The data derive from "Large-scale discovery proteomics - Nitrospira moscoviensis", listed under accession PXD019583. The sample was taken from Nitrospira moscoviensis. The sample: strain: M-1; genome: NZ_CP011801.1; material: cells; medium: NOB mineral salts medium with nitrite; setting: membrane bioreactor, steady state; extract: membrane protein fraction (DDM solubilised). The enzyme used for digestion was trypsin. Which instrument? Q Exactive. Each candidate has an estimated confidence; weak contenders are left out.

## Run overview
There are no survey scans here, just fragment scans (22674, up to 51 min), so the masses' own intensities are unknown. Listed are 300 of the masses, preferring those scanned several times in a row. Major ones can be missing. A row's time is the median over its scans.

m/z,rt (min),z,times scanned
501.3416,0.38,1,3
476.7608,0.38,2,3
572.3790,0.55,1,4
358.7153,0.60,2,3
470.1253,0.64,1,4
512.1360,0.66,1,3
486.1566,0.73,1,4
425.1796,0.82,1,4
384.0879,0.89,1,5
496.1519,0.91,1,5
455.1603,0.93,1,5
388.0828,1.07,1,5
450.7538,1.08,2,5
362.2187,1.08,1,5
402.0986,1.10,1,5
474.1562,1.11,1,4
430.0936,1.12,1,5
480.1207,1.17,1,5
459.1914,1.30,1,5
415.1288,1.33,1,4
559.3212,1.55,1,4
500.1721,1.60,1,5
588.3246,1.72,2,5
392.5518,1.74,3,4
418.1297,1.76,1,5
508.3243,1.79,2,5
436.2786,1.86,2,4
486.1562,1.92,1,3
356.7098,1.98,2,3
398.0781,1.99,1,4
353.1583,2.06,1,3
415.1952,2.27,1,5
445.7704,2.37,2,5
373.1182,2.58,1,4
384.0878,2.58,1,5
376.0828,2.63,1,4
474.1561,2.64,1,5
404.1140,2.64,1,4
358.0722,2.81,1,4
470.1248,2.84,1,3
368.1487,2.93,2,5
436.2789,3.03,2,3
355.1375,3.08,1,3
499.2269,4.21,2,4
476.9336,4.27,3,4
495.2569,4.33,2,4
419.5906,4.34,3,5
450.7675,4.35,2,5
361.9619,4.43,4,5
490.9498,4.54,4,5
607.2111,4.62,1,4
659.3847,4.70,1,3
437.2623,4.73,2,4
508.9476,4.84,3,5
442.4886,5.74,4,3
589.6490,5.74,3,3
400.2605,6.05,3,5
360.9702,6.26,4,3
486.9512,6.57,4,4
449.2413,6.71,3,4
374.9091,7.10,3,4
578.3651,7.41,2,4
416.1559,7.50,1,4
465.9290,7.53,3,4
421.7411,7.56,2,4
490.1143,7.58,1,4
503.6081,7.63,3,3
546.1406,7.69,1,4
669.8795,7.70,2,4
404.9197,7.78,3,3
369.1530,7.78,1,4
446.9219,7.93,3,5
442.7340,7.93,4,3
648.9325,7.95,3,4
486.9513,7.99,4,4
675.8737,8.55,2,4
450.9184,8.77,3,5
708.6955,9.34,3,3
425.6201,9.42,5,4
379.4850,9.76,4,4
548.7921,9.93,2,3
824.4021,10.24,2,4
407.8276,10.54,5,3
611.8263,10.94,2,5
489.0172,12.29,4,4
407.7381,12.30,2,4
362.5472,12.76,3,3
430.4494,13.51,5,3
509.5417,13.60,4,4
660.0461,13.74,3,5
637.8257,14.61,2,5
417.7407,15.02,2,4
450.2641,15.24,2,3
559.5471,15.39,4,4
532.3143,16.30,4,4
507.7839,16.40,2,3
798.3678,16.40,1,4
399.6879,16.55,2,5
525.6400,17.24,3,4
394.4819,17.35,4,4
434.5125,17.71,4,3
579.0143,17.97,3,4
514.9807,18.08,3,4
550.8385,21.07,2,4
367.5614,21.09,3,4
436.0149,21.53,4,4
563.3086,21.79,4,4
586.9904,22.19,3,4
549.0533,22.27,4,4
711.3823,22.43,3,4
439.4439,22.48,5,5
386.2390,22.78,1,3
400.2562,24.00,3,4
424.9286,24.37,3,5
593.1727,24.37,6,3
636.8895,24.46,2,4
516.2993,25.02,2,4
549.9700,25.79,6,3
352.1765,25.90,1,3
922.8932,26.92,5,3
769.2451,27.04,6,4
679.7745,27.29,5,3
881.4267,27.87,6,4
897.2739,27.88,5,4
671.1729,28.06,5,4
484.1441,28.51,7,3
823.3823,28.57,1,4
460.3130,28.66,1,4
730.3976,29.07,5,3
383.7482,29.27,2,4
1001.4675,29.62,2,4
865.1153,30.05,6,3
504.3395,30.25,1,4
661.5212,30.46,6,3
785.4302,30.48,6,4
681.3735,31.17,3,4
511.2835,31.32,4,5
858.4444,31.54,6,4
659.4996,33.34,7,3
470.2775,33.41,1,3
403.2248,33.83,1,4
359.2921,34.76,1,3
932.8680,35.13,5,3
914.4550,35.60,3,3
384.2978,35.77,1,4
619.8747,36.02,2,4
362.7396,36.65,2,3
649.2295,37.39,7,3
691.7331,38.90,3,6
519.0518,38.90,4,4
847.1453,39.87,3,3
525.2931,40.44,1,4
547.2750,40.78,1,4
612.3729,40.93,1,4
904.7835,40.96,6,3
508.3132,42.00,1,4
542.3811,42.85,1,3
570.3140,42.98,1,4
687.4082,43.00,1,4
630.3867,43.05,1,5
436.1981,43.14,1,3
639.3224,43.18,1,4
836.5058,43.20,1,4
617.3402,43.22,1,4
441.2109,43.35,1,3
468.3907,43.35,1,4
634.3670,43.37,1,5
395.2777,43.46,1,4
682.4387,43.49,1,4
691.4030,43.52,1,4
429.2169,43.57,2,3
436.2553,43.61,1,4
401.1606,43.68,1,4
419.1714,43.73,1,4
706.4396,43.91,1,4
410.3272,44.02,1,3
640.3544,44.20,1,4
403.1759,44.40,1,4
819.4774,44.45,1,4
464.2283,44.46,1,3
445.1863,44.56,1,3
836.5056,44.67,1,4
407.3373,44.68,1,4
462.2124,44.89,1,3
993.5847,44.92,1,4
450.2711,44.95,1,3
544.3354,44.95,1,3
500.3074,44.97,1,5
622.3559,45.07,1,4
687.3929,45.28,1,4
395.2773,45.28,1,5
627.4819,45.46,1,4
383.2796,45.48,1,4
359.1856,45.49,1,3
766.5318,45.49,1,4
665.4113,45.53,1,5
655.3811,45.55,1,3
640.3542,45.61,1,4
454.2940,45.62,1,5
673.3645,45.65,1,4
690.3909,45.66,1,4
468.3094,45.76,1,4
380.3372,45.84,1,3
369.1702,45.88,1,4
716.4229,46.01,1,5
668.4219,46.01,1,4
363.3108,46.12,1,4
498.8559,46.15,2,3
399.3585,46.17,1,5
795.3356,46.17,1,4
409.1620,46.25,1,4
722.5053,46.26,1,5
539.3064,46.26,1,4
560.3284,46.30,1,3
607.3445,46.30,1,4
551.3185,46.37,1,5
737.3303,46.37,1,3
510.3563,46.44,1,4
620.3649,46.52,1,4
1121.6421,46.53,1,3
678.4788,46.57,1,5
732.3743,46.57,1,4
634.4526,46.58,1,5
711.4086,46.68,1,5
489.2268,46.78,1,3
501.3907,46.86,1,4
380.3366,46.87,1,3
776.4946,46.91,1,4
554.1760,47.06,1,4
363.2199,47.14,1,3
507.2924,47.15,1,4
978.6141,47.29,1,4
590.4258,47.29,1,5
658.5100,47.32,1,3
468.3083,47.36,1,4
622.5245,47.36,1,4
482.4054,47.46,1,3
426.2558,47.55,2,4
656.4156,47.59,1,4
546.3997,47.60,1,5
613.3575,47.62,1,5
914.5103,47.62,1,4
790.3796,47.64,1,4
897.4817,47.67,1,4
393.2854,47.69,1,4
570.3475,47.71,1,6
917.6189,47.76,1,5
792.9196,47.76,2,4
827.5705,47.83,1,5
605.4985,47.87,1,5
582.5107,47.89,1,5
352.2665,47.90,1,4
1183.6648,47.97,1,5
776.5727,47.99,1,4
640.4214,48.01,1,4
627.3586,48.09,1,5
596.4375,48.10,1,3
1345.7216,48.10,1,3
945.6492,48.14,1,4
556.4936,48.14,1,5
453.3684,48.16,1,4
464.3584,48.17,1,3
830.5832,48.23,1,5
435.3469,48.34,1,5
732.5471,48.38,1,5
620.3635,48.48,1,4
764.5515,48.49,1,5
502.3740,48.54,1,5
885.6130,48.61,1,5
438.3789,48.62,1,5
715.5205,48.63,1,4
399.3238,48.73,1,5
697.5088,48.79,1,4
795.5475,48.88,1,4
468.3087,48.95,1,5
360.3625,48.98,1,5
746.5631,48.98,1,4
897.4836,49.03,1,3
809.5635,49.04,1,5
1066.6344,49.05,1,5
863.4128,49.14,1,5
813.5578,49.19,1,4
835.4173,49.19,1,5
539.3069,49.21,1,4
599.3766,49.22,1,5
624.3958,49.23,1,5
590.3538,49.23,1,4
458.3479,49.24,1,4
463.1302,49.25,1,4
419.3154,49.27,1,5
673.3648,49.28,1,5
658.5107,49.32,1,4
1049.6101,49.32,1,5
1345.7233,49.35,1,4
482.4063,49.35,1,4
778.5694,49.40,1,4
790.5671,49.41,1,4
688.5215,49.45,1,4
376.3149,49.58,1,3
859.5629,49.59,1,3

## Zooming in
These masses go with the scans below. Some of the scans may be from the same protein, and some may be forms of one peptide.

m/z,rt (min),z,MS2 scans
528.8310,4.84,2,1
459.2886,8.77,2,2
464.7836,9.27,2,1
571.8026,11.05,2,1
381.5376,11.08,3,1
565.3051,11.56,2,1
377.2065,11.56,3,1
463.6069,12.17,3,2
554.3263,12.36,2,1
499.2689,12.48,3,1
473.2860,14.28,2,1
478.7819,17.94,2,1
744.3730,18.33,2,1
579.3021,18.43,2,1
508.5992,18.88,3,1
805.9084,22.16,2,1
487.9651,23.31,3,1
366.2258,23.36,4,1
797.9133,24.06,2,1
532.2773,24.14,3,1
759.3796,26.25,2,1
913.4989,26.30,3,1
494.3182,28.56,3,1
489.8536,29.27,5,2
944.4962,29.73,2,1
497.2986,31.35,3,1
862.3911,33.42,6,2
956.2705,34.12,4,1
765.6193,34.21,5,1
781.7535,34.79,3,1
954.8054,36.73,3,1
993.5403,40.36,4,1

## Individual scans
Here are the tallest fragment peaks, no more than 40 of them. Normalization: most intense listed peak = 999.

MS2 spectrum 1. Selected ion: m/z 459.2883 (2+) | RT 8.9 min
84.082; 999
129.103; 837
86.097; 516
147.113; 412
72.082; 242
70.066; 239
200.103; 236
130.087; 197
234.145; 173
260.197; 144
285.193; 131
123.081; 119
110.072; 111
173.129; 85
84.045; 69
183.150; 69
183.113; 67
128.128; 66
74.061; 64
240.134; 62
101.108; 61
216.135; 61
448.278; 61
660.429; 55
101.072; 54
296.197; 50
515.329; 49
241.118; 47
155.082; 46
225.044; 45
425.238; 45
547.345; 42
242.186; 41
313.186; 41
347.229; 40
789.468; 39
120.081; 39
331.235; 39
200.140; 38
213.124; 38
Candidate: KEIVTISK
Chance of being right: 99%
Source protein: ATP synthase subunit alpha (atpA, A0A0K2G725)
Interpreted peaks: V immonium at 72.082 | T immonium at 74.061 | E-H2O immonium at 84.045 | K-NH3 immonium at 84.082 | L/I immonium at 86.097 | a1 at 101.108 | y1-H2O at 129.103 | y1-NH3 at 130.087 | y1 at 147.113 | y2-H2O at 216.135 | y2 at 234.145 | b2-H2O at 240.134 | b2-NH3 at 241.118 | y3 at 347.229 | y4 at 448.278 | y5 at 547.345 | y6 at 660.429 | y7 at 789.468

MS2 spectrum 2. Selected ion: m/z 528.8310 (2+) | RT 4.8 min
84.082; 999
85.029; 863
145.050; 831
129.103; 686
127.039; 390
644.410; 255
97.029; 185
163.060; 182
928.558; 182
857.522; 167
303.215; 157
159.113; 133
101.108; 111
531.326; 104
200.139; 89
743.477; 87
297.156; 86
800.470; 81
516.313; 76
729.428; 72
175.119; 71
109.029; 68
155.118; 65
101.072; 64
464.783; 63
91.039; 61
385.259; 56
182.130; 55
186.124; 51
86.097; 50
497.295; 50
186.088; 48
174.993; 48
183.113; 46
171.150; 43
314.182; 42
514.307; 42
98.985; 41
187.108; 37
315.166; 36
Candidate: KANVLLDRK
Chance of being right: 99%
Source protein: Large ribosomal subunit protein bL20 (rplT, A0A0K2G7B9)
Interpreted peaks: K-NH3 immonium at 84.082 | L/I immonium at 86.097 | a1 at 101.108 | y1-H2O at 129.103 | b2-H2O at 182.130 | b2-NH3 at 183.113 | b2 at 200.139 | b3-NH3 at 297.156 | y2 at 303.215 | b3 at 314.182 | y8^2 at 464.783 | y4 at 531.326 | y5 at 644.410 | y6 at 743.477 | y7 at 857.522 | y8 at 928.558

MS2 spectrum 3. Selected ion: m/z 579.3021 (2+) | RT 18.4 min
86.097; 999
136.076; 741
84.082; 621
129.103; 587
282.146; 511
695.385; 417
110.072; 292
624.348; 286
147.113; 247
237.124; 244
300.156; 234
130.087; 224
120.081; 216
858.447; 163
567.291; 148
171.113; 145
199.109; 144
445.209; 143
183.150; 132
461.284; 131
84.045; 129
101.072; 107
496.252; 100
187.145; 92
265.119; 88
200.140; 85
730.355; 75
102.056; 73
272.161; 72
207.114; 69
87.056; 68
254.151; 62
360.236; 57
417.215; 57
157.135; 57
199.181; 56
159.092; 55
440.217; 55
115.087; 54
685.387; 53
Candidate: [+27.9949]-GLTYAYTGRK
Chance of being right: 85%
Other possibilities: another sequence or form [15%]
Source protein: Large ribosomal subunit protein bL20 (rplT, A0A0K2G7B9)
Interpreted peaks: K-NH3 immonium at 84.082 | L/I immonium at 86.097 | y1-H2O at 129.103 | y1-NH3 at 130.087 | Y immonium at 136.076 | y1 at 147.113 | a2 at 171.113 | b2 at 199.109 | internal TY-CO at 237.124 | internal TY at 265.119 | a3 at 272.161 | b3-H2O at 282.146 | b3 at 300.156 | y3 at 360.236 | b4-H2O at 445.209 | y4 at 461.284 | y5 at 624.348 | y6 at 695.385 | y7 at 858.447

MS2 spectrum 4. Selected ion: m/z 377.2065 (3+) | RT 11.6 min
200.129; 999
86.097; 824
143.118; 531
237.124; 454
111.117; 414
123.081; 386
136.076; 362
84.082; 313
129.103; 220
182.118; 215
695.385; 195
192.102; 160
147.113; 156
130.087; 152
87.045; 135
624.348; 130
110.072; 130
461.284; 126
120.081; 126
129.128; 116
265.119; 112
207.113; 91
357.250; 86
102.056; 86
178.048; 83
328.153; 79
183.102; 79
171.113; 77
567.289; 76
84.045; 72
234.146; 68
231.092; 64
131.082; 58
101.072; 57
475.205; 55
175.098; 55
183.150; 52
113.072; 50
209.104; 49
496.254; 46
Against scan 3, this peptide measures about 27.99 Da lighter. The peaks in common include scan 3's y1, y4, y5 and y6. Moved by the same mass: scan 3's b2 to 171.113.
Candidate: GLTYAYTGRK
Chance of being right: 99%
Source protein: Large ribosomal subunit protein bL20 (rplT, A0A0K2G7B9)
Interpreted peaks: K-NH3 immonium at 84.082 | L/I immonium at 86.097 | y1-H2O at 129.103 | y1-NH3 at 130.087 | Y immonium at 136.076 | a2 at 143.118 | y1 at 147.113 | b2 at 171.113 | y4 at 461.284 | y5 at 624.348 | y6 at 695.385

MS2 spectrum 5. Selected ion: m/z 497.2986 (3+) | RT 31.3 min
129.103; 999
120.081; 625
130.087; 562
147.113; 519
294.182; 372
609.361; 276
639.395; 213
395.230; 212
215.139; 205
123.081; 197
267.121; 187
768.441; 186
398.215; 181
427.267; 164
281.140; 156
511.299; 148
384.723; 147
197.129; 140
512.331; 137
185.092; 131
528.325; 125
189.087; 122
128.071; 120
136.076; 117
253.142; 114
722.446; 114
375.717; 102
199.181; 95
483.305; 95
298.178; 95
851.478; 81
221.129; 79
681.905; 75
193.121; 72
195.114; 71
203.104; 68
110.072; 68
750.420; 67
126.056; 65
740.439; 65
Candidate: [+27.9949]-VGGRLKEIITTFK
Chance of being right: 90%
Source protein: ATP synthase subunit alpha (atpA, A0A0K2G725)
Interpreted peaks: F immonium at 120.081 | b1 at 128.071 | y1-H2O at 129.103 | y1-NH3 at 130.087 | y1 at 147.113 | b2 at 185.092 | internal IT-H2O at 197.129 | internal TT at 203.104 | internal IT at 215.139 | y2 at 294.182 | b7-H2O^2 at 375.717 | b7^2 at 384.723 | y3 at 395.230 | b4 at 398.215 | a5 at 483.305 | b5 at 511.299 | y5 at 609.361 | b6 at 639.395 | y12^2 at 681.905 | y6 at 722.446 | a7 at 740.439 | b7-H2O at 750.420 | b7 at 768.441

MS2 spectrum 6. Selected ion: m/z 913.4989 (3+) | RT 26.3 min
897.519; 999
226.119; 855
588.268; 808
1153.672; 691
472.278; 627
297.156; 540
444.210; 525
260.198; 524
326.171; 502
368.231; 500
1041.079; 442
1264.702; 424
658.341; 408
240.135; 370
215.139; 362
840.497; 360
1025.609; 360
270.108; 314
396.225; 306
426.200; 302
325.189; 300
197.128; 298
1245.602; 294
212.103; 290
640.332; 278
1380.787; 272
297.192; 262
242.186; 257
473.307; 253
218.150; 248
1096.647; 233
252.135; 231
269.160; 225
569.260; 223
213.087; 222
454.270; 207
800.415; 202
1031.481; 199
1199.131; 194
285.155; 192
Candidate: TLKEGEPVEFDIVQGAKGPQAANVLK
Chance of being right: 90%
Source protein: DNA-binding transcriptional repressor (cspE, A0A0K2GBE9)
Interpreted peaks: b2-H2O at 197.128 | b2 at 215.139 | internal PQ at 226.119 | y2-H2O at 242.186 | y2 at 260.198 | internal VQG at 285.155 | internal PQA at 297.156 | internal EPV at 326.171 | internal KEGE at 444.210 | b4-H2O at 454.270 | b4 at 472.278 | y4 at 473.307 | internal PVEFD at 588.268 | b6-H2O at 640.332 | b6 at 658.341 | y8 at 840.497 | y9 at 897.519 | y10 at 1025.609 | y20^2 at 1041.079 | y11 at 1096.647 | y12 at 1153.672 | b11 at 1245.602 | y13-NH3 at 1264.702 | y14 at 1380.787

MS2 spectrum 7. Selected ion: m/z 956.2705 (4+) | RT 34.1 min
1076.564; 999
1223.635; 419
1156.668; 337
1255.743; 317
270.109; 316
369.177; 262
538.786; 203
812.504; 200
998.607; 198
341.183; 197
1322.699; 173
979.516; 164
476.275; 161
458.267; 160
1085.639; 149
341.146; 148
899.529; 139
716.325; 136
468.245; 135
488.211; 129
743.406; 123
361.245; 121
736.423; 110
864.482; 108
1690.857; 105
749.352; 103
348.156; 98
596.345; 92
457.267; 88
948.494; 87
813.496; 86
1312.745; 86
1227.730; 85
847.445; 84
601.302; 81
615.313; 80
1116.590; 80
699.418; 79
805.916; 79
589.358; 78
Candidate: SLGVSRVISVSAVGSM[+15.9949]KESIKPGDVVFPDQFIDLTK
Chance of being right: 99%
Source protein: S-methyl-5'-thioadenosine phosphorylase (mtnP, A0A0K2GHH8)
Interpreted peaks: internal PGD at 270.109 | internal PDQ at 341.146 | y3 at 361.245 | internal PGDV at 369.177 | y4-H2O at 458.267 | internal PGDVV at 468.245 | y4 at 476.275 | y9^2 at 538.786 | y5 at 589.358 | internal PDQFI at 601.302 | internal PGDVVF at 615.313 | b7 at 699.418 | internal PDQFID at 716.325 | y6 at 736.423 | b8 at 812.504 | y7-NH3 at 847.445 | y7 at 864.482 | b9 at 899.529 | y8 at 979.516 | b10 at 998.607 | y9 at 1076.564 | b11 at 1085.639 | b12 at 1156.668 | y10 at 1223.635 | b13 at 1255.743 | b14 at 1312.745 | y11 at 1322.699 | y15 at 1690.857

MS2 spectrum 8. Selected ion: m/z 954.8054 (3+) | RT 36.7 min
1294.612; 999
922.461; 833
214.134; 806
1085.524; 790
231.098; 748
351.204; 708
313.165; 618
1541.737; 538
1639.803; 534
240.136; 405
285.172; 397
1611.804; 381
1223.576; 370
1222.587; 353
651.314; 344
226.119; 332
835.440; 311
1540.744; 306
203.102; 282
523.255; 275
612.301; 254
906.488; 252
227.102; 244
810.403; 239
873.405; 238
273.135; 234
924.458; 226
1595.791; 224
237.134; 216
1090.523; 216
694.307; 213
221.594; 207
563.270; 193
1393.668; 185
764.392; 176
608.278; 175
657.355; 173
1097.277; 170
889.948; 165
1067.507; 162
Candidate: GFGFIRLDSGEDVFVHYSALQGDGFK via the M+1 peak
Chance of being right: 90%
Source protein: DNA-binding transcriptional repressor (cspE, A0A0K2GBE9)
Interpreted peaks: internal VH at 237.134 | y3 at 351.204 | y5 at 523.255 | y6 at 651.314 | y7 at 764.392 | y8 at 835.440 | b8 at 906.488 | y9 at 922.461 | y10-H2O at 1067.507 | y10 at 1085.524 | y11 at 1222.587 | b12 at 1294.612 | b13 at 1393.668 | b14 at 1540.744 | b14 13C at 1541.737 | b15 at 1639.803

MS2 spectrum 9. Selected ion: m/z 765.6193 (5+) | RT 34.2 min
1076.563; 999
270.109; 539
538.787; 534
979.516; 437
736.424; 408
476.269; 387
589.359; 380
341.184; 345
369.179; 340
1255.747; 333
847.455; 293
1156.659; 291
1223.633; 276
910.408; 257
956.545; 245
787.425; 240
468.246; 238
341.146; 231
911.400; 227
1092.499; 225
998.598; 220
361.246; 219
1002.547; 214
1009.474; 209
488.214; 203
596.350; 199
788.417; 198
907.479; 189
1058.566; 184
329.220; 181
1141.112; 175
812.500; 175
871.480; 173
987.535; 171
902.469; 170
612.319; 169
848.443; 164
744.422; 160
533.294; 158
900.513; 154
Candidate: SLGVSRVISVSAVGSM[+15.9949]KESIKPGDVVFPDQFIDLTK via the M+2 peak
Chance of being right: 90%
Source protein: S-methyl-5'-thioadenosine phosphorylase (mtnP, A0A0K2GHH8)
Interpreted peaks: internal PGD at 270.109 | internal SIK at 329.220 | internal PDQ at 341.146 | y3 at 361.246 | internal PGDV at 369.179 | internal PGDVV at 468.246 | y4 at 476.269 | internal FPDQ at 488.214 | y9^2 at 538.787 | y5 at 589.359 | y10^2 at 612.319 | y6 at 736.424 | y14-H2O^2 at 788.417 | b8 at 812.500 | y7-NH3 at 847.455 | y8 at 979.516 | b10 at 998.598 | b20^2 at 1002.547 | y9-H2O at 1058.566 | y9 at 1076.563 | b12 at 1156.659 | y10 at 1223.633 | b13 at 1255.747

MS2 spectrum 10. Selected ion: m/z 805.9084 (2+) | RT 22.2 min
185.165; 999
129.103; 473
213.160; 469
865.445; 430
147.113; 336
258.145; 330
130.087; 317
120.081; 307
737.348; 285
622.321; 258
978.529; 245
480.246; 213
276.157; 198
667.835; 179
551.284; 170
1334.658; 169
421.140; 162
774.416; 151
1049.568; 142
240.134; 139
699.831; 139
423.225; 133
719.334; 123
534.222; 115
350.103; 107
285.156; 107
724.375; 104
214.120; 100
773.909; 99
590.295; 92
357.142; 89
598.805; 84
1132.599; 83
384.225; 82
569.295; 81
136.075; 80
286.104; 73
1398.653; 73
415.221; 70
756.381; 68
Candidate: VLSDM[+15.9949]AIKDAAGFEK
Chance of being right: 99%
Source protein: Large ribosomal subunit protein bL20 (rplT, A0A0K2G7B9)
Interpreted peaks: F immonium at 120.081 | y1-H2O at 129.103 | y1-NH3 at 130.087 | y1 at 147.113 | a2 at 185.165 | b2 at 213.160 | y2-H2O at 258.145 | y2 at 276.157 | internal SDM[+15.9949] at 350.103 | b4 at 415.221 | internal SDM[+15.9949]A at 421.140 | y3 at 423.225 | y4 at 480.246 | y5 at 551.284 | b6-CH4SO at 569.295 | y11-NH3^2 at 590.295 | y11^2 at 598.805 | y6 at 622.321 | y13-CH4SO^2 at 667.835 | y13^2 at 699.831 | y7-H2O at 719.334 | y14-CH4SO^2 at 724.375 | y7 at 737.348 | y14^2 at 756.381 | parent-CH4SO^2 at 773.909 | parent-CH4SO^2 13C at 774.416 | y8 at 865.445 | y9 at 978.529 | y10 at 1049.568 | y11-CH4SO at 1132.599 | y13-CH4SO at 1334.658 | y13 at 1398.653

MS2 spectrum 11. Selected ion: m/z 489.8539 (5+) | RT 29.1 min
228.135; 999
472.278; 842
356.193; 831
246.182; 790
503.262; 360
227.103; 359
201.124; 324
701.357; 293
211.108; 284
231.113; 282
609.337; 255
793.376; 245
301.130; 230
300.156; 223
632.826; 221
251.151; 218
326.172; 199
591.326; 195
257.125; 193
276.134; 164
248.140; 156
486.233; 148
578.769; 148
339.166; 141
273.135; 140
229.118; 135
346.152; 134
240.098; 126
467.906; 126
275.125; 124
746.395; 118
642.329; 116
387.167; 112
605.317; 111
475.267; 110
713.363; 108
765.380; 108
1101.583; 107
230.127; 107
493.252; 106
Candidate: VQQFEADLLHYVQQHHPEVK
Chance of being right: 99%
Source protein: ATP synthase subunit alpha (atpA, A0A0K2G725)
Interpreted peaks: internal DL-CO at 201.124 | b2-NH3 at 211.108 | internal PE at 227.103 | b2 at 228.135 | internal DL at 229.118 | y2 at 246.182 | internal QF-CO at 248.140 | internal LH at 251.151 | internal QQ at 257.125 | internal HY-CO at 273.135 | internal HH at 275.125 | internal QF at 276.134 | internal ADL at 300.156 | internal HY at 301.130 | internal PEV at 326.172 | b3-NH3 at 339.166 | b3 at 356.193 | y11^3 at 467.906 | y4 at 472.278 | a4 at 475.267 | b4-NH3 at 486.233 | internal VQQH at 493.252 | b4 at 503.262 | y5-H2O at 591.326 | y15^3 at 605.317 | y5 at 609.337 | y10^2 at 632.826 | y11^2 at 701.357 | b12-H2O^2 at 713.363 | y6 at 746.395 | y9 at 1101.583

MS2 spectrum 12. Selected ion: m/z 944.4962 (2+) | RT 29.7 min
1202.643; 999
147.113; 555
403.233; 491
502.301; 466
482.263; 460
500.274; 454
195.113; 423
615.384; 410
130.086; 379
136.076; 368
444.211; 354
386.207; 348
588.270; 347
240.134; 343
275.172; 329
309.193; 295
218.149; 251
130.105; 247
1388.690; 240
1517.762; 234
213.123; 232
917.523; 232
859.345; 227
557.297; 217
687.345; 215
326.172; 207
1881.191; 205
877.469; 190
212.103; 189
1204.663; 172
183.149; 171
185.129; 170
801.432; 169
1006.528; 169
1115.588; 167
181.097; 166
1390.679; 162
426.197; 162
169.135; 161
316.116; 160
Candidate: [+27.9949]-TLKEGEPVEFDIVQGAK
Chance of being right: 85%
Other possibilities: another sequence or form [15%]
Source protein: DNA-binding transcriptional repressor (cspE, A0A0K2GBE9)
Interpreted peaks: y1-NH3 at 130.086 | y1 at 147.113 | y2 at 218.149 | y3 at 275.172 | internal EGE at 316.116 | internal EPV at 326.172 | y4-NH3 at 386.207 | y4 at 403.233 | internal KEGE at 444.211 | b4-H2O at 482.263 | b4 at 500.274 | y5 at 502.301 | b5 at 557.297 | internal PVEFD at 588.270 | y6 at 615.384 | y8 at 877.469 | y9 at 1006.528 | y11 at 1202.643 | y13 at 1388.690 | y14 at 1517.762

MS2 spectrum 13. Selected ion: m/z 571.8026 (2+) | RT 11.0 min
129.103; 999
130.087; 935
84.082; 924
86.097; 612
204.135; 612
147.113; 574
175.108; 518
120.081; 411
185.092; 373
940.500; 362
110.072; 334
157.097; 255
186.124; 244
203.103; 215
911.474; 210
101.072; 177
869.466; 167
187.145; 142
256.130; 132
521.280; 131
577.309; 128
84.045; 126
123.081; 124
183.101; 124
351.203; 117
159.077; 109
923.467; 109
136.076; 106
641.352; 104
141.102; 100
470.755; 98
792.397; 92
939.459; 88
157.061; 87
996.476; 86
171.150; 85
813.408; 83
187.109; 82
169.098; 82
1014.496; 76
Candidate: TTAFRQSFGK
Chance of being right: 99%
Source protein: CDP-diacylglycerol--serine O-phosphatidyltransferase (pssA, A0A0K2G9L6)
Interpreted peaks: Q-NH3 immonium at 84.045 | K-NH3 immonium at 84.082 | Q immonium at 101.072 | F immonium at 120.081 | y1-H2O at 129.103 | y1-NH3 at 130.087 | y1 at 147.113 | a2 at 175.108 | b2-H2O at 185.092 | y2-H2O at 186.124 | y2-NH3 at 187.109 | b2 at 203.103 | y2 at 204.135 | b3-H2O at 256.130 | y3 at 351.203 | y8^2 at 470.755 | y9^2 at 521.280 | b5 at 577.309 | b7 at 792.397 | y7 at 869.466 | a8 at 911.474 | y8-NH3 at 923.467 | b8 at 939.459 | y8 at 940.500 | b9 at 996.476

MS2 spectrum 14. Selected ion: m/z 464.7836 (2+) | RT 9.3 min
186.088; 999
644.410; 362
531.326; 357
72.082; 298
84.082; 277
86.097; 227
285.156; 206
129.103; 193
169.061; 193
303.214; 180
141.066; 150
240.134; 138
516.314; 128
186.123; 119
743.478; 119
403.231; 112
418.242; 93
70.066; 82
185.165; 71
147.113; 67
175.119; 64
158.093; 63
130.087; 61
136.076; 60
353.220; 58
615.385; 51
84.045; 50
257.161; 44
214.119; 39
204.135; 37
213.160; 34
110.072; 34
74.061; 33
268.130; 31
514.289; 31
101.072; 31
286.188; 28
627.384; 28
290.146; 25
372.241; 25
Against scan 2, the neutral mass is about 128.09 Da lighter. Shared peaks include that scan's y2, y4, y5 and y6. Moved by the same mass: that scan's b3 to 186.088 (b2 here).
Candidate: ANVLLDRK
Chance of being right: 99%
Source protein: Large ribosomal subunit protein bL20 (rplT, A0A0K2G7B9)
Interpreted peaks: V immonium at 72.082 | K-NH3 immonium at 84.082 | L/I immonium at 86.097 | y1-H2O at 129.103 | y1-NH3 at 130.087 | y1 at 147.113 | a2 at 158.093 | b2-NH3 at 169.061 | internal VL-CO at 185.165 | b2 at 186.088 | internal NV-CO at 186.123 | internal VL at 213.160 | internal NV at 214.119 | a3 at 257.161 | b3-NH3 at 268.130 | b3 at 285.156 | y2-NH3 at 286.188 | y2 at 303.214 | y6^2 at 372.241 | y3 at 418.242 | y4 at 531.326 | y5-NH3 at 627.384 | y5 at 644.410 | y6 at 743.478

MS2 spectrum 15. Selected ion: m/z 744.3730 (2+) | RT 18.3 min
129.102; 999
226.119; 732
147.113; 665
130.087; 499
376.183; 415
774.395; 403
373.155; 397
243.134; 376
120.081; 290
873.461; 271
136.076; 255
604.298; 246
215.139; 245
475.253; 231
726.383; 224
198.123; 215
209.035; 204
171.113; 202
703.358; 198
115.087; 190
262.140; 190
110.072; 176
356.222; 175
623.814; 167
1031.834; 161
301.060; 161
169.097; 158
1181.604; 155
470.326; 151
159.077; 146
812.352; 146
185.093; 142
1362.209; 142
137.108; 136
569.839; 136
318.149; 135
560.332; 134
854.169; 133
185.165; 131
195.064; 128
Candidate: IEPQM[+15.9949]VAVEVNDK
Chance of being right: 99%
Source protein: Putative Thiamine biosynthesis protein ThiS (NITMOv2_2396, A0A0K2GCX3)
Interpreted peaks: y1-H2O at 129.102 | y1-NH3 at 130.087 | y1 at 147.113 | a2 at 215.139 | b2 at 243.134 | y2 at 262.140 | internal M[+15.9949]VA at 318.149 | internal PQM[+15.9949] at 373.155 | y3 at 376.183 | y4 at 475.253 | y5 at 604.298 | y6 at 703.358 | y7 at 774.395 | y8 at 873.461

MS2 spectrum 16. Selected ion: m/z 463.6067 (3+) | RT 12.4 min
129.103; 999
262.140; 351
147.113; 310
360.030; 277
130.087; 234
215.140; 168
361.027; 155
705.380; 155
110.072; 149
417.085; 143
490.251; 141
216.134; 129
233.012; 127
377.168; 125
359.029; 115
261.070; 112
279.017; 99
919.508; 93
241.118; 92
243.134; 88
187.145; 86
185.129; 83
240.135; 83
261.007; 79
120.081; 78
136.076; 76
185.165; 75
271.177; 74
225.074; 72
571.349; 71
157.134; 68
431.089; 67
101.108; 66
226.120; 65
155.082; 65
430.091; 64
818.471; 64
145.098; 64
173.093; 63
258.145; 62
Against scan 1, this peptide measures about 471.24 Da heavier. The peaks in common include scan 1's y1. Moved by the same mass: scan 1's y2 to 705.380 (y6 here), y3 to 818.471 (y7 here), y4 to 919.508 (y8 here).
Candidate: KEIVTISKIDDK
Chance of being right: 99%
Source protein: ATP synthase subunit alpha (atpA, A0A0K2G725)
Interpreted peaks: a1 at 101.108 | y1-H2O at 129.103 | y1-NH3 at 130.087 | y1 at 147.113 | b2-H2O at 240.135 | b2-NH3 at 241.118 | b2 at 258.145 | y2 at 262.140 | y3 at 377.168 | y4 at 490.251 | b5 at 571.349 | y6 at 705.380 | y7 at 818.471 | y8 at 919.508

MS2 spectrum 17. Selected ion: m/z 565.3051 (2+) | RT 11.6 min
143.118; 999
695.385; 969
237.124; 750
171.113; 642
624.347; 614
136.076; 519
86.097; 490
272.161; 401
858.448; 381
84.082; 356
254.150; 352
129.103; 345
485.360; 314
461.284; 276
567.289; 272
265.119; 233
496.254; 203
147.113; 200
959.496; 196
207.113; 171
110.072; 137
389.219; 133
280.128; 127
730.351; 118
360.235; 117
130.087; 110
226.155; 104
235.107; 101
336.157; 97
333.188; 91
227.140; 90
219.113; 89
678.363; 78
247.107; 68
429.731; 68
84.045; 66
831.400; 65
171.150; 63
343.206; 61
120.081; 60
Same neutral mass as scan 4, in a different charge state and at about the same time. Shared peaks include that scan's b2, y1, y4, y5 and y6.
Candidate: GLTYAYTGRK
Chance of being right: 99%
Source protein: Large ribosomal subunit protein bL20 (rplT, A0A0K2G7B9)
Interpreted peaks: K-NH3 immonium at 84.082 | L/I immonium at 86.097 | y1-H2O at 129.103 | y1-NH3 at 130.087 | Y immonium at 136.076 | a2 at 143.118 | y1 at 147.113 | b2 at 171.113 | internal YA-CO at 207.113 | internal YA at 235.107 | internal TY-CO at 237.124 | internal TY-H2O at 247.107 | b3-H2O at 254.150 | internal TY at 265.119 | b3 at 272.161 | internal TYA at 336.157 | y3-NH3 at 343.206 | y3 at 360.235 | y7^2 at 429.731 | y4 at 461.284 | y5 at 624.347 | y6-NH3 at 678.363 | y6 at 695.385 | y7 at 858.448 | y8 at 959.496

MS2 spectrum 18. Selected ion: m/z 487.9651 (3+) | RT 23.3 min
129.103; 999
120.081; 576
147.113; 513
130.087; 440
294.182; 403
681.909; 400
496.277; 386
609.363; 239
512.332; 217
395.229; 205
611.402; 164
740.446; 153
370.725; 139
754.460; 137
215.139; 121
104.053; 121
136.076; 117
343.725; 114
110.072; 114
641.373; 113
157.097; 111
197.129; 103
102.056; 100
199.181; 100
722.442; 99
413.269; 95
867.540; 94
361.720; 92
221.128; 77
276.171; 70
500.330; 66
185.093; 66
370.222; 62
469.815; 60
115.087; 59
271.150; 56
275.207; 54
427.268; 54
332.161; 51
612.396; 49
Against scan 5, the neutral mass is about 28.00 Da lighter. The peaks in common include that scan's y1, y2, y3, y5, y6 and y12^2. Moved by the same mass, divided by the ion's charge: scan 5's b2 to 157.097, b4 to 370.222, b6 to 611.402, b7 to 740.446, b7^2 to 370.725.
Candidate: VGGRLKEIITTFK
Chance of being right: 99%
Source protein: ATP synthase subunit alpha (atpA, A0A0K2G725)
Interpreted peaks: E immonium at 102.056 | F immonium at 120.081 | a2 at 129.103 | y1-NH3 at 130.087 | y1 at 147.113 | b2 at 157.097 | internal IT-H2O at 197.129 | internal IT at 215.139 | internal GGR at 271.150 | y2-H2O at 276.171 | y2 at 294.182 | b4 at 370.222 | b7^2 at 370.725 | y3 at 395.229 | b8^2 at 427.268 | y4 at 496.277 | y5 at 609.363 | b6 at 611.402 | y12^2 at 681.909 | y6 at 722.442 | b7 at 740.446

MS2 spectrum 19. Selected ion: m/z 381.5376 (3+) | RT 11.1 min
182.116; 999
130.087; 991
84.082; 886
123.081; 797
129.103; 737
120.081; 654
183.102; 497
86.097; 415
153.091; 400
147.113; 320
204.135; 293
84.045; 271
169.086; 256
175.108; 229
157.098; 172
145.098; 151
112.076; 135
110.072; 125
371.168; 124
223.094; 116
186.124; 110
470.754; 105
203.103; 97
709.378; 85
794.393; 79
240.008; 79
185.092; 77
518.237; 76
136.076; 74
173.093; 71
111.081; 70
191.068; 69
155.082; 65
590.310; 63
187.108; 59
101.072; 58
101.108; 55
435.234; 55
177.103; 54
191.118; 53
The same neutral mass as scan 13, in a different charge state and at about the same time. Shared peaks include that scan's b2, y1, y2 and y8^2.
Candidate: TTAFRQSFGK
Chance of being right: 90%
Source protein: CDP-diacylglycerol--serine O-phosphatidyltransferase (pssA, A0A0K2G9L6)
Interpreted peaks: Q-NH3 immonium at 84.045 | K-NH3 immonium at 84.082 | Q immonium at 101.072 | K immonium at 101.108 | F immonium at 120.081 | y1-H2O at 129.103 | y1-NH3 at 130.087 | y1 at 147.113 | a2 at 175.108 | b2-H2O at 185.092 | y2-H2O at 186.124 | y2-NH3 at 187.108 | b2 at 203.103 | y2 at 204.135 | y7^2 at 435.234 | y8^2 at 470.754

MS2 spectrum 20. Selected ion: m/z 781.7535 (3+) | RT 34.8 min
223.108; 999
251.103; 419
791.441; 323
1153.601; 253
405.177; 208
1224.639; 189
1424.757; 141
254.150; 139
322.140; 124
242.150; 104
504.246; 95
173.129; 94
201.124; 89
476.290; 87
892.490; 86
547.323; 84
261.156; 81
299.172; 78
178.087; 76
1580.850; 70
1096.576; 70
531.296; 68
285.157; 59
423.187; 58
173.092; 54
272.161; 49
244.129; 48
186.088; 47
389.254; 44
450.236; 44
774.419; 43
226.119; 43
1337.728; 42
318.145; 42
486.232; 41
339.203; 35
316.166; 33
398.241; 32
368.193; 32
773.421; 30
Candidate: SYATVLQGVSLAGGFTPFASKNK
Chance of being right: 99%
Source protein: Uncharacterized protein (NITMOv2_3415, A0A0K2GGR2)
Interpreted peaks: internal AT at 173.092 | internal TV-CO at 173.129 | internal QG at 186.088 | internal TV at 201.124 | a2 at 223.108 | internal LQ at 242.150 | y2-NH3 at 244.129 | b2 at 251.103 | internal ATV-H2O at 254.150 | y2 at 261.156 | internal ATV at 272.161 | internal QGV at 285.157 | internal LQG at 299.172 | internal PFA at 316.166 | b3 at 322.140 | y3 at 389.254 | internal VLQG at 398.241 | b4-H2O at 405.177 | b4 at 423.187 | y4 at 476.290 | b5-H2O at 504.246 | internal PFASK at 531.296 | y5 at 547.323 | y7-NH3 at 774.419 | y7 at 791.441 | y8 at 892.490 | y10 at 1096.576 | y11 at 1153.601 | y12 at 1224.639 | y13 at 1337.728 | y14 at 1424.757 | y16 at 1580.850

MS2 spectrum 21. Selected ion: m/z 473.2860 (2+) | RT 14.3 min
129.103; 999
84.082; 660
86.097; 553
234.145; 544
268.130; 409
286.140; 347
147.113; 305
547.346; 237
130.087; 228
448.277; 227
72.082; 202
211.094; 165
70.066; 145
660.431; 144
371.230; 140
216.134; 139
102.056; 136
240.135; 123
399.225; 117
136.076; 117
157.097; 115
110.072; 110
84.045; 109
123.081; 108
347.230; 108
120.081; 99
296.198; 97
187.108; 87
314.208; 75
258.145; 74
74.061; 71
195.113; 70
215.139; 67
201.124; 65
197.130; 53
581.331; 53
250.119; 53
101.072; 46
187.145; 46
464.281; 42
Against scan 1, this peptide measures about 28.00 Da heavier. Shared peaks include scan 1's y1, y2, y3, y4, y5 and y6.
Candidate: [+27.9949]-KEIVTISK
Chance of being right: 85%
Other possibilities: another sequence or form [15%]
Source protein: ATP synthase subunit alpha (atpA, A0A0K2G725)
Interpreted peaks: V immonium at 72.082 | T immonium at 74.061 | E-H2O immonium at 84.045 | K-NH3 immonium at 84.082 | L/I immonium at 86.097 | E immonium at 102.056 | a1 at 129.103 | y1-NH3 at 130.087 | y1 at 147.113 | b1 at 157.097 | internal TI-CO at 187.145 | internal TI-H2O at 197.130 | internal VT at 201.124 | internal TI at 215.139 | y2-H2O at 216.134 | y2 at 234.145 | a2 at 258.145 | b2-H2O at 268.130 | b2 at 286.140 | internal IVT-H2O at 296.198 | internal IVT at 314.208 | y3 at 347.230 | a3 at 371.230 | b3 at 399.225 | y4 at 448.277 | parent-H2O^2 at 464.281 | y5 at 547.346 | b5-H2O at 581.331 | y6 at 660.431

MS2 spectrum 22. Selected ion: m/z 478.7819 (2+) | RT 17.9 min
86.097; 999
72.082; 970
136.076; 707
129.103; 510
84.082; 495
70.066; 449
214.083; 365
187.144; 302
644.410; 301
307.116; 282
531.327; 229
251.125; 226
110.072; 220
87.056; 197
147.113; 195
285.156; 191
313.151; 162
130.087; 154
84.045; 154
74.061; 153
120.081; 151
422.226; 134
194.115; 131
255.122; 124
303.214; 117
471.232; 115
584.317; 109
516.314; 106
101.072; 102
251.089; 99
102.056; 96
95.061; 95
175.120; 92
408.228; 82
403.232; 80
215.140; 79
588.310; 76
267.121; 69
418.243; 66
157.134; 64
Against scan 14, this peptide measures about 28.00 Da heavier. The peaks in common include scan 14's y1, y2, y3, y4 and y5. Shifted by that mass: scan 14's b2 to 214.083, b3 to 313.151.
Candidate: [+27.9949]-ANVLLDRK
Chance of being right: 85%
Other possibilities: another sequence or form [15%]
Source protein: Large ribosomal subunit protein bL20 (rplT, A0A0K2G7B9)
Interpreted peaks: V immonium at 72.082 | K-NH3 immonium at 84.082 | L/I immonium at 86.097 | N immonium at 87.056 | y1-H2O at 129.103 | y1-NH3 at 130.087 | y1 at 147.113 | b2 at 214.083 | a3 at 285.156 | y2 at 303.214 | b3 at 313.151 | b4-H2O at 408.228 | y3 at 418.243 | y4 at 531.327 | y5 at 644.410

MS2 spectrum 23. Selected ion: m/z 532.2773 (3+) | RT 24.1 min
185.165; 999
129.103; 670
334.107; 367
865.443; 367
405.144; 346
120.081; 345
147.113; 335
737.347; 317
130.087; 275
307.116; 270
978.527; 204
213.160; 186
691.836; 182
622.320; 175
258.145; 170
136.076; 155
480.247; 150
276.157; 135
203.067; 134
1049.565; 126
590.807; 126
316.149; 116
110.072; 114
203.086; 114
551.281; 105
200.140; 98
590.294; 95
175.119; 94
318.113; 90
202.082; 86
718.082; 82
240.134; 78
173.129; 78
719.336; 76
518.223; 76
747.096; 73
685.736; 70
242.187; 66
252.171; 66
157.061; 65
Relative to scan 10, the neutral mass is about 15.99 Da lighter. The peaks in common include scan 10's y2, y4, y5, y6, y7, y8, y9 and y10. Moved by the same mass, divided by the ion's charge: scan 10's y11^2 to 590.807, y13^2 to 691.836.
Candidate: VLSDMAIKDAAGFEK
Chance of being right: 99%
Source protein: Large ribosomal subunit protein bL20 (rplT, A0A0K2G7B9)
Interpreted peaks: F immonium at 120.081 | y1-H2O at 129.103 | y1-NH3 at 130.087 | y1 at 147.113 | a2 at 185.165 | internal SD at 203.067 | internal MA at 203.086 | b2 at 213.160 | internal IK at 242.187 | y2-H2O at 258.145 | y2 at 276.157 | internal LSD at 316.149 | internal DMA at 318.113 | internal SDM at 334.107 | internal SDMA at 405.144 | y4 at 480.247 | y5 at 551.281 | y11^2 at 590.807 | y6 at 622.320 | y13^2 at 691.836 | y7-H2O at 719.336 | y7 at 737.347 | y8 at 865.443 | y9 at 978.527 | y10 at 1049.565

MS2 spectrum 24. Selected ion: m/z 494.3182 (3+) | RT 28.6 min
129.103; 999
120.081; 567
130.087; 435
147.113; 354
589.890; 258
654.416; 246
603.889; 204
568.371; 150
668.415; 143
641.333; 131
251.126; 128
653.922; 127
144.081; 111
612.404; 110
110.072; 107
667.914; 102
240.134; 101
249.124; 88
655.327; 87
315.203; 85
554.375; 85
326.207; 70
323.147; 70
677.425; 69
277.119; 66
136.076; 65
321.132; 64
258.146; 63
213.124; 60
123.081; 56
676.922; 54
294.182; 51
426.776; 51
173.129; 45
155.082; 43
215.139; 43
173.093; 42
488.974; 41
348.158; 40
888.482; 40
Candidate: unassigned

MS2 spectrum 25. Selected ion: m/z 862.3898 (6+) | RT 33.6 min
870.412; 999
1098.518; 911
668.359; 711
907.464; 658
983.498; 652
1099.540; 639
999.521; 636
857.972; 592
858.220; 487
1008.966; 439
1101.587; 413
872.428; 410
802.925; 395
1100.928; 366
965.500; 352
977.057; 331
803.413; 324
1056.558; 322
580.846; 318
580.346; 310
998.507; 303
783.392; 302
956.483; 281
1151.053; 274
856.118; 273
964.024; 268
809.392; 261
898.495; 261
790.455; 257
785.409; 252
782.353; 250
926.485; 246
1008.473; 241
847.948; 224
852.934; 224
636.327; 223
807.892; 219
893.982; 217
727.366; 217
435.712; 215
Candidate: none found

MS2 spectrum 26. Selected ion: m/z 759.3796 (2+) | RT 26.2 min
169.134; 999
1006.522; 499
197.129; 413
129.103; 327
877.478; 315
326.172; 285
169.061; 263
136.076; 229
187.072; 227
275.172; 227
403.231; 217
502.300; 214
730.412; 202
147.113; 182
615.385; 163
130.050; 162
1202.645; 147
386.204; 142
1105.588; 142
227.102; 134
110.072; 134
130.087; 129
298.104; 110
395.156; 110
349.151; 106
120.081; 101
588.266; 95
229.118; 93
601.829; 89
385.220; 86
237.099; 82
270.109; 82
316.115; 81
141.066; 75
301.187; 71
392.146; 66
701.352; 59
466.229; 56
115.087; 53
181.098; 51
Relative to scan 12, this peptide measures about 370.23 Da lighter. Shared peaks include that scan's y1, y3, y4, y5, y6, y8, y9 and y11.
Candidate: EGEPVEFDIVQGAK
Chance of being right: 99%
Source protein: DNA-binding transcriptional repressor (cspE, A0A0K2GBE9)
Interpreted peaks: F immonium at 120.081 | y1-H2O at 129.103 | y1-NH3 at 130.087 | y1 at 147.113 | b2-H2O at 169.061 | internal PV-CO at 169.134 | b2 at 187.072 | internal PV at 197.129 | internal EP at 227.102 | internal VE at 229.118 | y3 at 275.172 | b3-H2O at 298.104 | b3 at 316.115 | internal EPV at 326.172 | y4-H2O at 385.220 | y4-NH3 at 386.204 | internal EFD at 392.146 | b4-H2O at 395.156 | y4 at 403.231 | y5 at 502.300 | internal PVEFD at 588.266 | y11^2 at 601.829 | y6 at 615.385 | internal PVEFDI at 701.352 | y7 at 730.412 | y8 at 877.478 | y9 at 1006.522 | y10 at 1105.588 | y11 at 1202.645

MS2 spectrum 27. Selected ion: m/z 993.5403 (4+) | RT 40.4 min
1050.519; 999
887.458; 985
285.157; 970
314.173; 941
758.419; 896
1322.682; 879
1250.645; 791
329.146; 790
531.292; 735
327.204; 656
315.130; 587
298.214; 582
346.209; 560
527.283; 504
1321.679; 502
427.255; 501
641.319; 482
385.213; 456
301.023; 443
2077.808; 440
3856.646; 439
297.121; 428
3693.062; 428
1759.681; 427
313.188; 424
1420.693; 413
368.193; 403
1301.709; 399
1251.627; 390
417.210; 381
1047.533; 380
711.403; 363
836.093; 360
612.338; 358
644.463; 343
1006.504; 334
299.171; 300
Candidate: LALEANVIAQEAQLGQLLSHLHANIASLYENLGQAQK via the M+2 peak
Chance of being right: 85%
Other possibilities: another sequence or form [15%]
Source protein: Uncharacterized protein (NITMOv2_0316, A0A0K2G7A8)
Interpreted peaks: internal ANV at 285.157 | internal EAN-H2O at 297.121 | b3 at 298.214 | internal QLG at 299.171 | internal IAQ at 313.188 | y6-NH3^2 at 314.173 | internal EAN at 315.130 | internal NVI at 327.204 | internal AQE at 329.146 | y3 at 346.209 | b4 at 427.255 | y5 at 531.292 | b6 at 612.338 | b7 at 711.403 | y7 at 758.419 | y8 at 887.458 | y19^2 at 1047.533 | y9 at 1050.519 | y11 at 1250.645 | y12 at 1321.679 | y12 13C at 1322.682

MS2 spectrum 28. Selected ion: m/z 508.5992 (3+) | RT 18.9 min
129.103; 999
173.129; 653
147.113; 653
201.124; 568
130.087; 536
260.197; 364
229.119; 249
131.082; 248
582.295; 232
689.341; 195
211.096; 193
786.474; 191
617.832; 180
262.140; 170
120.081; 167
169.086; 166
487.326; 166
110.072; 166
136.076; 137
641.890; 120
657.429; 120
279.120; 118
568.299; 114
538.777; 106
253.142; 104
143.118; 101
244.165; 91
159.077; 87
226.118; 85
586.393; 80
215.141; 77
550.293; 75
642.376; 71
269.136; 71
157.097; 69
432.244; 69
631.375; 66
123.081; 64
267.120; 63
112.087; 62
Candidate: no peptide assigned

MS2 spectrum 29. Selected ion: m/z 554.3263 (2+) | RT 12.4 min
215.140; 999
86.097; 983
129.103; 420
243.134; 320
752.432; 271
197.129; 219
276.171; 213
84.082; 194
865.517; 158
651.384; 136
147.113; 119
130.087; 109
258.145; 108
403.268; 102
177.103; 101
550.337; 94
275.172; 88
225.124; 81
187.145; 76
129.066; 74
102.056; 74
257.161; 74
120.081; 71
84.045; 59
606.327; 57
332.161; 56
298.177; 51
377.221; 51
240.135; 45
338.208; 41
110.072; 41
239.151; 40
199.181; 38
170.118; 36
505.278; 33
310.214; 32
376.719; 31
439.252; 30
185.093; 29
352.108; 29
Candidate: EIITTFKQK
Chance of being right: 99%
Source protein: ATP synthase subunit alpha (atpA, A0A0K2G725)
Interpreted peaks: E-H2O immonium at 84.045 | K-NH3 immonium at 84.082 | L/I immonium at 86.097 | a1 at 102.056 | F immonium at 120.081 | y1-H2O at 129.103 | y1-NH3 at 130.087 | y1 at 147.113 | a2 at 215.140 | b2-H2O at 225.124 | b2 at 243.134 | y2-H2O at 257.161 | y2-NH3 at 258.145 | y2 at 275.172 | internal FK at 276.171 | b3-H2O at 338.208 | y6^2 at 376.719 | internal TFK at 377.221 | y3 at 403.268 | b4-H2O at 439.252 | internal TFKQ at 505.278 | y4 at 550.337 | y5 at 651.384 | y6 at 752.432 | y7 at 865.517

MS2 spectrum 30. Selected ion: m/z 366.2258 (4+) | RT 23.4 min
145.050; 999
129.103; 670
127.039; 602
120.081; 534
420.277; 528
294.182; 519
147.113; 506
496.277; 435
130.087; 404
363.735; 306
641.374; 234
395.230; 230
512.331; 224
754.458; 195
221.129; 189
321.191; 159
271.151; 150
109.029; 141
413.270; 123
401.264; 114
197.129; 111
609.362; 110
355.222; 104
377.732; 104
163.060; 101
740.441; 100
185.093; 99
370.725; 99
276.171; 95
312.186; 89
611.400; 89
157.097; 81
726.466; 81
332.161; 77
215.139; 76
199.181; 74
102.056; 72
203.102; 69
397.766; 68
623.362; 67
Same neutral mass as scan 18, in a different charge state and at about the same time. Recurring here: scan 18's b6, b7, b7^2, y1, y2, y3, y4 and y5.
Candidate: VGGRLKEIITTFK
Chance of being right: 99%
Source protein: ATP synthase subunit alpha (atpA, A0A0K2G725)
Interpreted peaks: E immonium at 102.056 | F immonium at 120.081 | a2 at 129.103 | y1-NH3 at 130.087 | y1 at 147.113 | b2 at 157.097 | internal TT-H2O at 185.093 | internal IT-H2O at 197.129 | internal TT at 203.102 | internal IT at 215.139 | internal GGR at 271.151 | y2-H2O at 276.171 | y2 at 294.182 | b7^2 at 370.725 | y3 at 395.230 | y4 at 496.277 | y5 at 609.362 | b6 at 611.400 | b7 at 740.441

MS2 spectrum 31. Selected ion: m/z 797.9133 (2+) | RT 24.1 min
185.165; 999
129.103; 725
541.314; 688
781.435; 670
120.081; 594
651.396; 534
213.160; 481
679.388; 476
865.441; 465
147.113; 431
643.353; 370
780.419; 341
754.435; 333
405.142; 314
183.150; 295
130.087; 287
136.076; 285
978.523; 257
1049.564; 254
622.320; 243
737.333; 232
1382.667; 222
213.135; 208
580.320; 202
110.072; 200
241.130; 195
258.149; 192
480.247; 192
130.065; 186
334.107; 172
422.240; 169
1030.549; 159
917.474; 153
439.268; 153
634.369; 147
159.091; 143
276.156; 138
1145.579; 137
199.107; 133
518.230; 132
The same neutral mass as scan 23, in a different charge state and at about the same time. Shared peaks include that scan's b2, y1, y2, y4, y6, y8, y9 and y10.
Candidate: VLSDMAIKDAAGFEK
Chance of being right: 99%
Source protein: Large ribosomal subunit protein bL20 (rplT, A0A0K2G7B9)
Interpreted peaks: F immonium at 120.081 | y1-H2O at 129.103 | y1-NH3 at 130.087 | y1 at 147.113 | a2 at 185.165 | b2 at 213.160 | y2-H2O at 258.149 | y2 at 276.156 | internal SDM at 334.107 | internal SDMA at 405.142 | y4 at 480.247 | y6 at 622.320 | y8 at 865.441 | y9 at 978.523 | y10 at 1049.564 | y13 at 1382.667

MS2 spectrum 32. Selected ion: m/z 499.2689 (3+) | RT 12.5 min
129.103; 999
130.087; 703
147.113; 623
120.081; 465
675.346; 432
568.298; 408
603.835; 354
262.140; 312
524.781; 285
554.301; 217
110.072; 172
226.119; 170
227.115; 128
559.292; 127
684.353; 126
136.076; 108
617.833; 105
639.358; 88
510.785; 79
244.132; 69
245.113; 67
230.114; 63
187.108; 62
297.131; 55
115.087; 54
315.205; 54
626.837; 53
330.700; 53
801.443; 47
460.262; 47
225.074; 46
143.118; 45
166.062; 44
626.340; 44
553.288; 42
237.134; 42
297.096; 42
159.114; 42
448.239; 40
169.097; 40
Candidate: SRLFRSATESVDK
Chance of being right: 99%
Source protein: Large ribosomal subunit protein bL20 (rplT, A0A0K2G7B9)
Interpreted peaks: F immonium at 120.081 | y1-H2O at 129.103 | y1-NH3 at 130.087 | y1 at 147.113 | internal SV-CO at 159.114 | internal SV-H2O at 169.097 | internal SV at 187.108 | b2-NH3 at 227.115 | y2-H2O at 244.132 | y2-NH3 at 245.113 | y2 at 262.140 | b5^2 at 330.700 | y4 at 448.239 | b8^2 at 460.262 | b9^2 at 524.781 | b10-H2O^2 at 559.292 | b10^2 at 568.298 | b11^2 at 617.833 | y11^2 at 626.837 | b12^2 at 675.346 | b7-NH3 at 801.443

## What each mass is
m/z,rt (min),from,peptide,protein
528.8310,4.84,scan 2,KANVLLDRK,rplT
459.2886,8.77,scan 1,KEIVTISK,atpA
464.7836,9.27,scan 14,ANVLLDRK,rplT
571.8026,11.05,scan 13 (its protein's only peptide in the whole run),TTAFRQSFGK,pssA (rests on one peptide)
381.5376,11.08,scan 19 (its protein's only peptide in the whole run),TTAFRQSFGK,pssA (rests on one peptide)
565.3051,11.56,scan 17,GLTYAYTGRK,rplT
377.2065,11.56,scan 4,GLTYAYTGRK,rplT
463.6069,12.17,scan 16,KEIVTISKIDDK,atpA
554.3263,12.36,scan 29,EIITTFKQK,atpA
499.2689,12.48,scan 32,SRLFRSATESVDK,rplT
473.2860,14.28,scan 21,[+27.9949]-KEIVTISK,atpA
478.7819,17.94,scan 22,[+27.9949]-ANVLLDRK,rplT
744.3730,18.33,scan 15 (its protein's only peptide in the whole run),IEPQM[+15.9949]VAVEVNDK,Putative Thiamine biosynthesis protein ThiS (A0A0K2GCX3) (rests on one peptide)
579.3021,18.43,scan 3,[+27.9949]-GLTYAYTGRK,rplT
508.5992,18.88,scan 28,no label,-
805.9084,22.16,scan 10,VLSDM[+15.9949]AIKDAAGFEK,rplT
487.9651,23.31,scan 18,VGGRLKEIITTFK,atpA
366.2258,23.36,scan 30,VGGRLKEIITTFK,atpA
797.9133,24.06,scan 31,VLSDMAIKDAAGFEK,rplT
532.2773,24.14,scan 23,VLSDMAIKDAAGFEK,rplT
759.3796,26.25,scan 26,EGEPVEFDIVQGAK,cspE
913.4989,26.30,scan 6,TLKEGEPVEFDIVQGAKGPQAANVLK,cspE
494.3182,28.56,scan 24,no label,-
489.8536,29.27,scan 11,VQQFEADLLHYVQQHHPEVK,atpA
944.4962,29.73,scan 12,[+27.9949]-TLKEGEPVEFDIVQGAK,cspE
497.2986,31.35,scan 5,[+27.9949]-VGGRLKEIITTFK,atpA
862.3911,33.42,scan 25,no label,-
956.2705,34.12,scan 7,SLGVSRVISVSAVGSM[+15.9949]KESIKPGDVVFPDQFIDLTK,mtnP
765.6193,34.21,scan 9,SLGVSRVISVSAVGSM[+15.9949]KESIKPGDVVFPDQFIDLTK via the M+2 peak,mtnP
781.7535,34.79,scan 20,SYATVLQGVSLAGGFTPFASKNK,Uncharacterized protein (A0A0K2GGR2)
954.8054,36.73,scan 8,GFGFIRLDSGEDVFVHYSALQGDGFK via the M+1 peak,cspE
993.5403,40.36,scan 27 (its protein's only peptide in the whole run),LALEANVIAQEAQLGQLLSHLHANIASLYENLGQAQK via the M+2 peak,Uncharacterized protein (A0A0K2G7A8) (rests on one peptide)

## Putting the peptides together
- Scans 1, 5, 11, 16, 18, 21, 29 and 30: 5 peptides of ATP synthase subunit alpha (atpA, A0A0K2G725). These scans cover residues 453-499 of its 505 residues.
- Scans 2, 3, 4, 10, 14, 17, 22, 23, 31 and 32: 5 peptides of Large ribosomal subunit protein bL20 (rplT, A0A0K2G7B9). These scans cover residues 29-51 and 85-108 of its 122 residues.
- Scans 6, 8, 12 and 26: 4 peptides of DNA-binding transcriptional repressor (cspE, A0A0K2GBE9). These scans cover residues 15-66 of its 72 residues.